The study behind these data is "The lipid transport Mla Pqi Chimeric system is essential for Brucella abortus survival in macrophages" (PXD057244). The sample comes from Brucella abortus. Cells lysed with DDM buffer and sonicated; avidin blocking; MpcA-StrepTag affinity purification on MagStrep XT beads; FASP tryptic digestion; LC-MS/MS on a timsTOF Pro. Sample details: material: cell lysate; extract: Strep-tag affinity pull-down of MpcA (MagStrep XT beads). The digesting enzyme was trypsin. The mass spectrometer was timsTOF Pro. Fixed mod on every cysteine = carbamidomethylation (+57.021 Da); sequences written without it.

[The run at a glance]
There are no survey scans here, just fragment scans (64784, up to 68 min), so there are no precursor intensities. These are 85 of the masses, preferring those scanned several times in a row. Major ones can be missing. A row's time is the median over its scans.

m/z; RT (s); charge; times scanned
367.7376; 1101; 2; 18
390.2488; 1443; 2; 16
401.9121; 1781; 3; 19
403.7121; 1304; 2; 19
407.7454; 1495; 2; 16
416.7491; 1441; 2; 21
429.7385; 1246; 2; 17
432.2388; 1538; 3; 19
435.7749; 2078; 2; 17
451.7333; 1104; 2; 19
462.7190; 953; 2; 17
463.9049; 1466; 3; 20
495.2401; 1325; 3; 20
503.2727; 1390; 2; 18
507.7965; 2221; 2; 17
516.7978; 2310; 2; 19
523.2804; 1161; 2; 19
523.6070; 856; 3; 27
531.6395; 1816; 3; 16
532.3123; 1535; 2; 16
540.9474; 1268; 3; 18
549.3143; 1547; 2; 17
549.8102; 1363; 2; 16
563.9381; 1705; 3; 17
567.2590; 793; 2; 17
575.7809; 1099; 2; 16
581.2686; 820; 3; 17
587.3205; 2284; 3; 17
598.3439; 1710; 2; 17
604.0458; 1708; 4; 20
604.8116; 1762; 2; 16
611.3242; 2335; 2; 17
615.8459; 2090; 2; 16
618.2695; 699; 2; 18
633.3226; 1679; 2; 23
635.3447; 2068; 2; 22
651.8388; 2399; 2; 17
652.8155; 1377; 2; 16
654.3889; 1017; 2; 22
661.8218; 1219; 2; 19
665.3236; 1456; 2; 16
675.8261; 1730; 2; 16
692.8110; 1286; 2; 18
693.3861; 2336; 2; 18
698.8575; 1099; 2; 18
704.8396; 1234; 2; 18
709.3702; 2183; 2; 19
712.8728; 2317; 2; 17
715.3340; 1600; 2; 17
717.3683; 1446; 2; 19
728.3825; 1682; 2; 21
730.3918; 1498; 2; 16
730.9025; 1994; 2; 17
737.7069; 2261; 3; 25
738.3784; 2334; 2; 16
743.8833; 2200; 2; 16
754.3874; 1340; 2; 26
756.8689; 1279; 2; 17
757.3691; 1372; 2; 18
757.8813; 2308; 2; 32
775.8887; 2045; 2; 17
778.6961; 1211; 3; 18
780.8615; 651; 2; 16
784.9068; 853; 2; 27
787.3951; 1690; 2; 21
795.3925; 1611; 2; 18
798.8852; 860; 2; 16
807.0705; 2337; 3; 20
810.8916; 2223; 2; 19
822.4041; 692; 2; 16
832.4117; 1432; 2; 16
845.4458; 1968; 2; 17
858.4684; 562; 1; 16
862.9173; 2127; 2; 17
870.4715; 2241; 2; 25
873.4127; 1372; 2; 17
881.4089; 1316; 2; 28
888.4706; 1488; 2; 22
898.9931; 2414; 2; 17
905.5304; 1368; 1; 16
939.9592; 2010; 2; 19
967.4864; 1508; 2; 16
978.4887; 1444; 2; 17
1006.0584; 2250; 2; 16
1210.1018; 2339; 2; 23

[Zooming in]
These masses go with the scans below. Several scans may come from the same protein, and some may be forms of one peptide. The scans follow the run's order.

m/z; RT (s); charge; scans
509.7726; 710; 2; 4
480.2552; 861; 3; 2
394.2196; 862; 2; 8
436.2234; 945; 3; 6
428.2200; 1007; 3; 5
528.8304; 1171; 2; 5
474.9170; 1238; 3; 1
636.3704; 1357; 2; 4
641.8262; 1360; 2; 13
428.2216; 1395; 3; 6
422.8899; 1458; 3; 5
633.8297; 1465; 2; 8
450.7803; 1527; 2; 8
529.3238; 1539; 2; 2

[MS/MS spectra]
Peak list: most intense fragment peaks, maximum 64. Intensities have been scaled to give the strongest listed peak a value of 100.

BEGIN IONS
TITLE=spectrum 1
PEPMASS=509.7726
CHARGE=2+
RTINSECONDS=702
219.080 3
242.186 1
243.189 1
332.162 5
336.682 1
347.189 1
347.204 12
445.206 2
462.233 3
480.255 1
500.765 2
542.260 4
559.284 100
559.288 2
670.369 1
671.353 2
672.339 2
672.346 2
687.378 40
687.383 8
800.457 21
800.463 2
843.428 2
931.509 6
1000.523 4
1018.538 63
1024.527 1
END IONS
Candidate: SMIKPDATR
Chance of being right: 99%
Fragment matches: 219.080 = b(2) | 242.186 = IK internal | 332.162 = b(3) | 347.204 = y(3) | 445.206 = y(4)-NH3 | 462.233 = y(4) | 500.765 = p-H2O 2+ | 542.260 = y(5)-NH3 | 559.284 = y(5) | 672.339 = b(6) | 687.378 = y(6) | 800.463 = y(7) | 931.509 = y(8) | 1018.538 = p

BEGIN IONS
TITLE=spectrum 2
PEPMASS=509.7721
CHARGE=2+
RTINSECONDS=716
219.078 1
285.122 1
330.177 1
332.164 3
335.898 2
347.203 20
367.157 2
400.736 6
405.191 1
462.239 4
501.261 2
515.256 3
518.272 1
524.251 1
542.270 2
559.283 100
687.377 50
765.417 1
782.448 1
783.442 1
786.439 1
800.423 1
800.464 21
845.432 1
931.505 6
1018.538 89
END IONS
The same precursor as scan 1 and at about the same time. The peaks in common include that scan's b(2), b(3), y(3), y(5), y(6), y(7) and y(8).
Candidate: SMIKPDATR
Chance of being right: 99%
Fragment matches: 219.078 = b(2) | 330.177 = y(3)-NH3 | 332.164 = b(3) | 347.203 = y(3) | 400.736 = y(7) 2+ | 501.261 = p-NH3 2+ | 559.283 = y(5) | 687.377 = y(6) | 782.448 = y(7)-H2O | 783.442 = y(7)-NH3 | 800.464 = y(7) | 931.505 = y(8) | 1018.538 = p

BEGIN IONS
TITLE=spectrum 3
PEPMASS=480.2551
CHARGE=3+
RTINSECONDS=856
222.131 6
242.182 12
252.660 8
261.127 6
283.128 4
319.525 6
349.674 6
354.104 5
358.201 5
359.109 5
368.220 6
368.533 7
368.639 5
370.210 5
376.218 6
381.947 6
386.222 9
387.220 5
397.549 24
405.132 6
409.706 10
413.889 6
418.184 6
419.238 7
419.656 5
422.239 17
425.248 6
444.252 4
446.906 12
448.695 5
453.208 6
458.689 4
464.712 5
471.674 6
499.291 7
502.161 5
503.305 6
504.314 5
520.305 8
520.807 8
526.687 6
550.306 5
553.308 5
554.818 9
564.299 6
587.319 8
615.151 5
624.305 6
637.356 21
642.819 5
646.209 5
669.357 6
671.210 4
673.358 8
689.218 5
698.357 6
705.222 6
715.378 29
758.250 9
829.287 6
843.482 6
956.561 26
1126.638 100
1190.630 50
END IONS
Candidate: TFSM[Oxidation]IKPDATRR
Chance of being right: 99%
Fragment matches: 358.201 = y(6) 2+ | 397.549 = y(10) 3+ | 422.239 = y(7) 2+ | 503.305 = y(4) | 624.305 = b(11)-NH3 2+ | 637.356 = y(11)-CH4SO 2+ | 669.357 = y(11) 2+ | 698.357 = y(6)-NH3 | 715.378 = y(6) | 843.482 = y(7) | 956.561 = y(8) | 1126.638 = y(10)-CH4SO | 1190.630 = y(10)

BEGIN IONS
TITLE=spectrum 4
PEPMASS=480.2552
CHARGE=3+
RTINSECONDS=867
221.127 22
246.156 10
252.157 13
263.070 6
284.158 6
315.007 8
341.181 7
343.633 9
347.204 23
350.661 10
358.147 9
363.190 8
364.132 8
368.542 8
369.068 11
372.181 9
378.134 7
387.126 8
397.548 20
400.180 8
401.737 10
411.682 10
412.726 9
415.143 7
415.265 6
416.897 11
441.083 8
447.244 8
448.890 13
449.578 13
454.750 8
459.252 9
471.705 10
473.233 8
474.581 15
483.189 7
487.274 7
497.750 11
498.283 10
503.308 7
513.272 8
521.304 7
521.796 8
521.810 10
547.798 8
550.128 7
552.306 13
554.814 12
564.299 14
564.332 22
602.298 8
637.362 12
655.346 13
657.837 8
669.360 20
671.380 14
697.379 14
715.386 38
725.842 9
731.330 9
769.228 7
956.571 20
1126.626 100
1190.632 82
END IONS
Same precursor as scan 3 and at about the same time. The peaks in common include scan 3's y(4), y(6), y(8), y(10), y(10) 3+ and y(11) 2+.
Candidate: TFSM[Oxidation]IKPDATRR
Chance of being right: 99%
Fragment matches: 221.127 = a(2) | 252.157 = y(4) 2+ | 341.181 = KPD internal | 368.542 = y(9) 3+ | 397.548 = y(10) 3+ | 474.581 = p-NH3 3+ | 483.189 = b(4) | 503.308 = y(4) | 552.306 = y(9) 2+ | 669.360 = y(11) 2+ | 697.379 = y(6)-H2O | 715.386 = y(6) | 956.571 = y(8) | 1190.632 = y(10)

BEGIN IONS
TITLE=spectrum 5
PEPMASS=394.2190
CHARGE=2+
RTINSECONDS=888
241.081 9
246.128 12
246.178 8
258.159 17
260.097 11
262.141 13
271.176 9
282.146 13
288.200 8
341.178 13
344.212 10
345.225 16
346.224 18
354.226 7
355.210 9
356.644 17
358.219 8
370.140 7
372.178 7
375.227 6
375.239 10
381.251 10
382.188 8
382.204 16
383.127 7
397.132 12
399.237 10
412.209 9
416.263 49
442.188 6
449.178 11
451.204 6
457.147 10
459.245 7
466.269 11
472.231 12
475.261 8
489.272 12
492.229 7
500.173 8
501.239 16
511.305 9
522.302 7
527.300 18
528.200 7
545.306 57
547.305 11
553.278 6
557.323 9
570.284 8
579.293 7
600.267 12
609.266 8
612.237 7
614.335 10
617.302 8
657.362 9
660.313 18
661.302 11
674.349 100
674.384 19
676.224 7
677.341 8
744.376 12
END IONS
Candidate: LEEAGLR
Chance of being right: 99%
Fragment matches: 271.176 = y(2)-NH3 | 345.225 = y(3) | 372.178 = b(3) | 399.237 = y(4)-NH3 | 416.263 = y(4) | 527.300 = y(5)-H2O | 545.306 = y(5) | 674.349 = y(6)

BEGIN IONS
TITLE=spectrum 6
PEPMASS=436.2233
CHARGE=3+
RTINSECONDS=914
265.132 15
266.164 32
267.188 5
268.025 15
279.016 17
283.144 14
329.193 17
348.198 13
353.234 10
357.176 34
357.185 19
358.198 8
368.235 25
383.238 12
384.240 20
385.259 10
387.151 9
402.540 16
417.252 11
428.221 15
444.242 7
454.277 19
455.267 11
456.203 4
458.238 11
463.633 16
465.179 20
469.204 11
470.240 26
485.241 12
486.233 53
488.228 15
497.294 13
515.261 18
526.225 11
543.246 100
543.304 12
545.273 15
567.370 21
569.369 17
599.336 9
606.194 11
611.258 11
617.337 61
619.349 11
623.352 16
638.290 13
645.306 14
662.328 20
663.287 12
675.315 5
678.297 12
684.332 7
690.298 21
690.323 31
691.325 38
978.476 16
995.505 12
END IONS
Candidate: REAEGFYAVHK
Chance of being right: 99%
Fragment matches: 329.193 = a(3) | 357.185 = b(3) | 383.238 = y(3) | 387.151 = EAEG internal | 454.277 = y(4) | 469.204 = b(4)-NH3 | 486.233 = b(4) | 526.225 = b(5)-NH3 | 543.246 = b(5) | 617.337 = y(5) | 690.323 = b(6)

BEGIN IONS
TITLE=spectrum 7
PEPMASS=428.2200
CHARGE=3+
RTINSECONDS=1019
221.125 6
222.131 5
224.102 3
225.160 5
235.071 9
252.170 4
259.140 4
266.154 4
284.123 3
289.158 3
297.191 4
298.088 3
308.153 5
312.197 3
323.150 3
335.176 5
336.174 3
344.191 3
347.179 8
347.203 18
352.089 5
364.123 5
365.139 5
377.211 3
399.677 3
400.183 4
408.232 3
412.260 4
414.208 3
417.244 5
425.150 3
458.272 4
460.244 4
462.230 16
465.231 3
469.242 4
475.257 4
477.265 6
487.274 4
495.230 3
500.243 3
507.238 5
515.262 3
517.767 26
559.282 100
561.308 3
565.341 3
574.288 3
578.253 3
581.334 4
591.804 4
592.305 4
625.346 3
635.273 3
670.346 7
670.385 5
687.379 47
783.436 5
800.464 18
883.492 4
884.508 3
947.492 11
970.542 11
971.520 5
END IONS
Compared with scan 3, this peptide measures about 156.11 Da lighter. Shifted by that mass, divided by the ion's charge: scan 3's y(4) to 347.203 (y(3) here), y(6) to 559.282 (y(5) here), y(7) to 687.379 (y(6) here), y(7) 2+ to 344.191 (y(6) 2+ here), y(8) to 800.464 (y(7) here).
Candidate: TFSM[Oxidation]IKPDATR
Chance of being right: 99%
Fragment matches: 221.125 = a(2) | 259.140 = y(2)-NH3 | 284.123 = PDA internal | 344.191 = y(6) 2+ | 347.203 = y(3) | 462.230 = y(4) | 517.767 = y(9) 2+ | 559.282 = y(5) | 670.346 = y(6)-NH3 | 687.379 = y(6) | 783.436 = y(7)-NH3 | 800.464 = y(7) | 883.492 = y(8)-CH4SO | 947.492 = y(8)

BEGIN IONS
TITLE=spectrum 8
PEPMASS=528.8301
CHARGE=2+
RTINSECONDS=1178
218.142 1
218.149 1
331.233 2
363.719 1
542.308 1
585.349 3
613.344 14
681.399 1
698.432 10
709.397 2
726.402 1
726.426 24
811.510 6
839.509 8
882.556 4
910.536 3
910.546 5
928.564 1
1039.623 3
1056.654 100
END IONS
Candidate: RNLTGAIIAK
Chance of being right: 99%
Fragment matches: 218.149 = y(2) | 331.233 = y(3) | 363.719 = b(7) 2+ | 542.308 = b(5) | 585.349 = a(6) | 613.344 = b(6) | 698.432 = a(7) | 709.397 = b(7)-NH3 | 726.426 = b(7) | 811.510 = a(8) | 839.509 = b(8) | 882.556 = y(9)-H2O | 910.546 = b(9) | 1056.654 = p

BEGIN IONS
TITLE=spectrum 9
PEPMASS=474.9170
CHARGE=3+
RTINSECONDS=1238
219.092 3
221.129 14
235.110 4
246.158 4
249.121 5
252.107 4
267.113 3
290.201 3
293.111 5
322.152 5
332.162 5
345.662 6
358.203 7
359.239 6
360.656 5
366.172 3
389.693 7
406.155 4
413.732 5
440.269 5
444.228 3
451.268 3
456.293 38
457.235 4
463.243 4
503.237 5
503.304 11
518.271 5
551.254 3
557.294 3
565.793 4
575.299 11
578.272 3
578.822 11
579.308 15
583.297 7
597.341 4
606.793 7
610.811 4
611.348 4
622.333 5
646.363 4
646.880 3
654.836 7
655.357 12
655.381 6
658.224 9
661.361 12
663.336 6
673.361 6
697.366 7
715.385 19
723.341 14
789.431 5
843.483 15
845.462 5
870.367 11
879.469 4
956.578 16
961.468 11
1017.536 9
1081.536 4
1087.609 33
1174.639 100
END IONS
Relative to scan 3, this peptide measures about 16.01 Da lighter. Recurring here: scan 3's y(4), y(6), y(6) 2+, y(7) and y(8). Shifted by that mass, divided by the ion's charge: that scan's y(10) to 1174.639, y(11) 2+ to 661.361.
Candidate: TFSMIKPDATRR
Chance of being right: 90%
Fragment matches: 221.129 = a(2) | 235.110 = FS internal | 249.121 = b(2) | 358.203 = y(6) 2+ | 413.732 = y(7)-NH3 2+ | 503.304 = y(4) | 578.822 = y(10)-H2O 2+ | 579.308 = y(10)-NH3 2+ | 661.361 = y(11) 2+ | 697.366 = y(6)-H2O | 715.385 = y(6) | 843.483 = y(7) | 956.578 = y(8) | 1087.609 = y(9) | 1174.639 = y(10)

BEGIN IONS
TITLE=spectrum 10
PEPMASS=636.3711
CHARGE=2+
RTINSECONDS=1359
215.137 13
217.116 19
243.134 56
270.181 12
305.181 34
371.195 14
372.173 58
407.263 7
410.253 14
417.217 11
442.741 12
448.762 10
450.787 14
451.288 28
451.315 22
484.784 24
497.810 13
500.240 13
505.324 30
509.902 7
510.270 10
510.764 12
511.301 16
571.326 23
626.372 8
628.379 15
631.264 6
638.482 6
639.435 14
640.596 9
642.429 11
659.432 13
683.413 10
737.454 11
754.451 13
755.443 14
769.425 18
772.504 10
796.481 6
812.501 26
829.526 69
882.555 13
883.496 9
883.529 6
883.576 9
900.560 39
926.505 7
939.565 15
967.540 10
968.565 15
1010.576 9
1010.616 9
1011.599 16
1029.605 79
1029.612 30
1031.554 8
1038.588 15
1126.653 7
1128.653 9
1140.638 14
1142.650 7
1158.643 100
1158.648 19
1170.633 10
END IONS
Compared with scan 5, this peptide measures about 484.30 Da heavier. Shared peaks include scan 5's b(3). Moved by the same mass: scan 5's y(3) to 829.526 (y(8) here), y(4) to 900.560 (y(9) here), y(5) to 1029.605 (y(10) here), y(6) to 1158.648 (y(11) here).
Candidate: LEEAGLRVVASK
Chance of being right: 99%
Fragment matches: 215.137 = a(2) | 217.116 = y(2)-NH3 | 243.134 = b(2) | 270.181 = VVA internal | 305.181 = y(3) | 371.195 = EAGL internal | 372.173 = b(3) | 450.787 = y(9) 2+ | 500.240 = b(5) | 659.432 = y(6) | 769.425 = b(7) | 772.504 = y(7) | 812.501 = y(8)-NH3 | 829.526 = y(8) | 882.555 = y(9)-H2O | 883.529 = y(9)-NH3 | 900.560 = y(9) | 939.565 = a(9) | 967.540 = b(9) | 1011.599 = y(10)-H2O | 1029.605 = y(10) | 1038.588 = b(10) | 1140.638 = y(11)-H2O | 1158.648 = y(11)

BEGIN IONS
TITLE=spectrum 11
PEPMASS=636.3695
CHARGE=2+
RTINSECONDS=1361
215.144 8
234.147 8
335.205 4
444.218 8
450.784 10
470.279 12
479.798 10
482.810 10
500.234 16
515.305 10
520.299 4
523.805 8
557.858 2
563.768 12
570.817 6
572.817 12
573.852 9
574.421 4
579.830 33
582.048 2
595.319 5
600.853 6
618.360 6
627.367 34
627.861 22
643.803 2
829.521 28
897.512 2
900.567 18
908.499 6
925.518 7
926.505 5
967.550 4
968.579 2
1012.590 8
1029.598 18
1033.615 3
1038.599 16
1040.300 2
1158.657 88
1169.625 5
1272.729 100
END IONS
The same precursor as scan 10 and at about the same time. Shared peaks include scan 10's b(5), b(9), b(10), y(8), y(9), y(9) 2+, y(10) and y(11).
Candidate: LEEAGLRVVASK
Chance of being right: 99%
Fragment matches: 234.147 = y(2) | 450.784 = y(9) 2+ | 500.234 = b(5) | 515.305 = y(10) 2+ | 570.817 = y(11)-H2O 2+ | 579.830 = y(11) 2+ | 595.319 = b(6)-H2O | 627.367 = p-H2O 2+ | 627.861 = p-NH3 2+ | 829.521 = y(8) | 900.567 = y(9) | 967.550 = b(9) | 1012.590 = y(10)-NH3 | 1029.598 = y(10) | 1038.599 = b(10) | 1158.657 = y(11)

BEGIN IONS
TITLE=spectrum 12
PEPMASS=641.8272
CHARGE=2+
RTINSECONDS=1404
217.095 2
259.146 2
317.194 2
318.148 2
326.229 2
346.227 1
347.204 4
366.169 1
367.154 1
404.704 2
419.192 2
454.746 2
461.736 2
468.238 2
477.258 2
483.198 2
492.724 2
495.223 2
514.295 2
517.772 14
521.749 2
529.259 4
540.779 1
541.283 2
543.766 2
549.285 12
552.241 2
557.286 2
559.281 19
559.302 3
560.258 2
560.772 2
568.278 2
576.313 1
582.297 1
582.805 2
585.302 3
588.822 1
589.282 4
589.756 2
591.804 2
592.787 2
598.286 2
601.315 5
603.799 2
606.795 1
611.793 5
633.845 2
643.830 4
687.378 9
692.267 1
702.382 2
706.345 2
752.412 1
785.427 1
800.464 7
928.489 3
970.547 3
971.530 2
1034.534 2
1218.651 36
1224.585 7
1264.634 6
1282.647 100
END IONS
The same neutral mass as scan 7, at another charge, but 6 min later. The peaks in common include scan 7's y(3), y(5), y(6), y(7) and y(9) 2+.
Candidate: TFSM[Oxidation]IKPDATR
Chance of being right: 99%
Fragment matches: 318.148 = b(3)-H2O | 347.204 = y(3) | 419.192 = b(4)-CH4SO | 483.198 = b(4) | 517.772 = y(9) 2+ | 541.283 = y(5)-H2O | 559.281 = y(5) | 582.297 = y(10)-H2O 2+ | 687.378 = y(6) | 800.464 = y(7) | 1034.534 = y(9) | 1282.647 = p

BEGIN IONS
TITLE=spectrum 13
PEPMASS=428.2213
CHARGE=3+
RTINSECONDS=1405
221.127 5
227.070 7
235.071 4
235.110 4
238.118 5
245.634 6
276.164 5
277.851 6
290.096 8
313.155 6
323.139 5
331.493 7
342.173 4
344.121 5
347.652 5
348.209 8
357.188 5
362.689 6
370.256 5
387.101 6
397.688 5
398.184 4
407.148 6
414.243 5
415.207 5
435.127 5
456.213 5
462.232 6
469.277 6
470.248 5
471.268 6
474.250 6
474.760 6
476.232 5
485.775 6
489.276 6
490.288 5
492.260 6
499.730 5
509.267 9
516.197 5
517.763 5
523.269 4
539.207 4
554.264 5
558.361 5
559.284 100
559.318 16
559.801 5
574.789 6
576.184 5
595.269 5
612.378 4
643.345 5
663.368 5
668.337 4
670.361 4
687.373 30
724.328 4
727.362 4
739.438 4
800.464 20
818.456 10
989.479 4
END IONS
Same neutral mass as scan 12, at another charge and at about the same time. The peaks in common include that scan's y(5), y(6), y(7) and y(9) 2+.
Candidate: TFSM[Oxidation]IKPDATR
Chance of being right: 99%
Fragment matches: 221.127 = a(2) | 276.164 = y(2) | 362.689 = b(6) 2+ | 462.232 = y(4) | 474.250 = y(8) 2+ | 517.763 = y(9) 2+ | 559.284 = y(5) | 670.361 = y(6)-NH3 | 687.373 = y(6) | 800.464 = y(7) | 989.479 = b(9)-H2O

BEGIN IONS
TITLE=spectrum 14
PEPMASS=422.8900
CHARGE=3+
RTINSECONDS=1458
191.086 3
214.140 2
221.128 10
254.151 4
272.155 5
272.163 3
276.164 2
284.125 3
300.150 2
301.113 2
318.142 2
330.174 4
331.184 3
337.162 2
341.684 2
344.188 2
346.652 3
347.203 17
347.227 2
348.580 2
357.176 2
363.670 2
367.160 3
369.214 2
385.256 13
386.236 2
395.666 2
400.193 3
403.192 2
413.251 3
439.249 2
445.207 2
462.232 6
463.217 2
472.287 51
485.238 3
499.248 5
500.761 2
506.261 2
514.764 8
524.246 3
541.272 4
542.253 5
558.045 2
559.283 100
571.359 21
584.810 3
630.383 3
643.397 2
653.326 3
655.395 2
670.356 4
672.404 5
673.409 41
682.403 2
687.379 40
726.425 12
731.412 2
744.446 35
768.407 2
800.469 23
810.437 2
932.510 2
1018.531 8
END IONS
Compared with scan 7, this peptide measures about 15.99 Da lighter. Recurring here: that scan's y(3), y(4), y(5), y(6), y(6) 2+ and y(7).
Candidate: TFSMIKPDATR
Chance of being right: 99%
Fragment matches: 221.128 = a(2) | 276.164 = y(2) | 284.125 = PDA internal | 318.142 = b(3)-H2O | 330.174 = y(3)-NH3 | 344.188 = y(6) 2+ | 347.203 = y(3) | 445.207 = y(4)-NH3 | 462.232 = y(4) | 500.761 = y(9)-H2O 2+ | 541.272 = y(5)-H2O | 542.253 = y(5)-NH3 | 559.283 = y(5) | 670.356 = y(6)-NH3 | 687.379 = y(6) | 800.469 = y(7) | 1018.531 = y(9)
Probable second peptide in the scan: VATVSLPR (2+, m/z 421.76): 272.163 = b(3) | 385.256 = y(3) | 472.287 = y(4) | 571.359 = y(5) | 672.404 = y(6)

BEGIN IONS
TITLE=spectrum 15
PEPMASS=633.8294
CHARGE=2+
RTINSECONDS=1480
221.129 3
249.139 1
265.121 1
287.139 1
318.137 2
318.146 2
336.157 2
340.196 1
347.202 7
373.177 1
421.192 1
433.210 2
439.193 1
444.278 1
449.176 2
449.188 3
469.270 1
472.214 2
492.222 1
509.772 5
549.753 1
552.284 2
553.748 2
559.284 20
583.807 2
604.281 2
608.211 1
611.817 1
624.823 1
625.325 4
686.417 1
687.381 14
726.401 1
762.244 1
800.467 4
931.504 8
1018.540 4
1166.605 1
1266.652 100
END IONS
The same neutral mass as scan 14, at another charge and at about the same time. Shared peaks include scan 14's y(3), y(5), y(6), y(7) and y(9).
Candidate: TFSMIKPDATR
Chance of being right: 99%
Fragment matches: 221.129 = a(2) | 318.146 = b(3)-H2O | 336.157 = b(3) | 347.202 = y(3) | 449.188 = b(4)-H2O | 509.772 = y(9) 2+ | 559.284 = y(5) | 624.823 = p-H2O 2+ | 625.325 = p-NH3 2+ | 687.381 = y(6) | 800.467 = y(7) | 931.504 = y(8) | 1018.540 = y(9) | 1266.652 = p

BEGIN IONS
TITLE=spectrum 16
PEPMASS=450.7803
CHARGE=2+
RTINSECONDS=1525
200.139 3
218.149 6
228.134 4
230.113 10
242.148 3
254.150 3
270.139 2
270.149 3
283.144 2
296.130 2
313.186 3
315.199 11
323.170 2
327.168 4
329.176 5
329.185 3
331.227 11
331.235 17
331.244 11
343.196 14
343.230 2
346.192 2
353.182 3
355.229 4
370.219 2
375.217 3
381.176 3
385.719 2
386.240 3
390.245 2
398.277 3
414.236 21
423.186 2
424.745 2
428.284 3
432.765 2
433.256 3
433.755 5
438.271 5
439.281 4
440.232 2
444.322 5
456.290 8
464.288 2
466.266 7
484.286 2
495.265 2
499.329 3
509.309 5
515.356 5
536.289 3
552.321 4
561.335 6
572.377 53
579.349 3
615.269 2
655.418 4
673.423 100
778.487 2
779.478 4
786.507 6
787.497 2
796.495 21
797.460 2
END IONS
Candidate: NLTGAIIAK
Chance of being right: 99%
Fragment matches: 200.139 = a(2) | 218.149 = y(2) | 228.134 = b(2) | 230.113 = TGA internal | 242.148 = GAI internal | 329.185 = b(3) | 331.235 = y(3) | 343.196 = LTGA internal | 444.322 = y(4) | 515.356 = y(5) | 552.321 = b(6)-H2O | 572.377 = y(6) | 655.418 = y(7)-H2O | 673.423 = y(7) | 786.507 = y(8)

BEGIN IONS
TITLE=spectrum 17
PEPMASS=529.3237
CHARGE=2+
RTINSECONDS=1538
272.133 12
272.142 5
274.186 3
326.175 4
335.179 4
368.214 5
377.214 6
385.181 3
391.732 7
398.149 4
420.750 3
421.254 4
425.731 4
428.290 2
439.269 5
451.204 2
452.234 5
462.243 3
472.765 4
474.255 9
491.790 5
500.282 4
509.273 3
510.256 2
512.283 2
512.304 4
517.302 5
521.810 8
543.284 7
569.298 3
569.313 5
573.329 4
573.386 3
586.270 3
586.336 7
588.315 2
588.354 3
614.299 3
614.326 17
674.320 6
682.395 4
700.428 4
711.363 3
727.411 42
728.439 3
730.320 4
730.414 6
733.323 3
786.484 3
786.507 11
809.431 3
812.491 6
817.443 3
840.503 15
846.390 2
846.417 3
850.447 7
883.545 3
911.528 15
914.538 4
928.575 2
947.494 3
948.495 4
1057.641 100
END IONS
Relative to scan 8, the neutral mass is about 0.99 Da heavier. Moved by the same mass: that scan's b(5) to 543.284, b(6) to 614.326, b(7) to 727.411, b(8) to 840.503, b(9) to 911.528.
Candidate: RN[Deamidated]LTGAIIAK
Chance of being right: 99%
Fragment matches: 272.133 = b(2) | 420.750 = b(8) 2+ | 543.284 = b(5) | 614.326 = b(6) | 727.411 = b(7) | 786.507 = y(8) | 840.503 = b(8) | 911.528 = b(9) | 1057.641 = p

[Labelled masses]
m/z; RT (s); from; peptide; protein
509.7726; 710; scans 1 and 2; SMIKPDATR; ndk
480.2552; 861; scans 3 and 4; TFSM[Oxidation]IKPDATRR; ndk
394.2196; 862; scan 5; LEEAGLR; ndk
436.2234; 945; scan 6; REAEGFYAVHK; ndk
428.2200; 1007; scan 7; TFSM[Oxidation]IKPDATR; ndk
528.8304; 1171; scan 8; RNLTGAIIAK; ndk
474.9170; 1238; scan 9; TFSMIKPDATRR; ndk
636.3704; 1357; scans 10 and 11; LEEAGLRVVASK; ndk
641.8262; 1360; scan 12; TFSM[Oxidation]IKPDATR; ndk
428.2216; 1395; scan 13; TFSM[Oxidation]IKPDATR; ndk
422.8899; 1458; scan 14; TFSMIKPDATR; ndk
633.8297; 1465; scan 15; TFSMIKPDATR; ndk
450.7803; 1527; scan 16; NLTGAIIAK; ndk
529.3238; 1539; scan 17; RN[Deamidated]LTGAIIAK; ndk

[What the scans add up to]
- Scans 1, 2, 3, 4, 5, 6, 7, 8, 9, 10, 11, 12, 13, 14, 15, 16 and 17: 8 peptides of Nucleoside diphosphate kinase (ndk, Q57E46). These scans cover residues 6-38 and 45-55 of its 140 residues.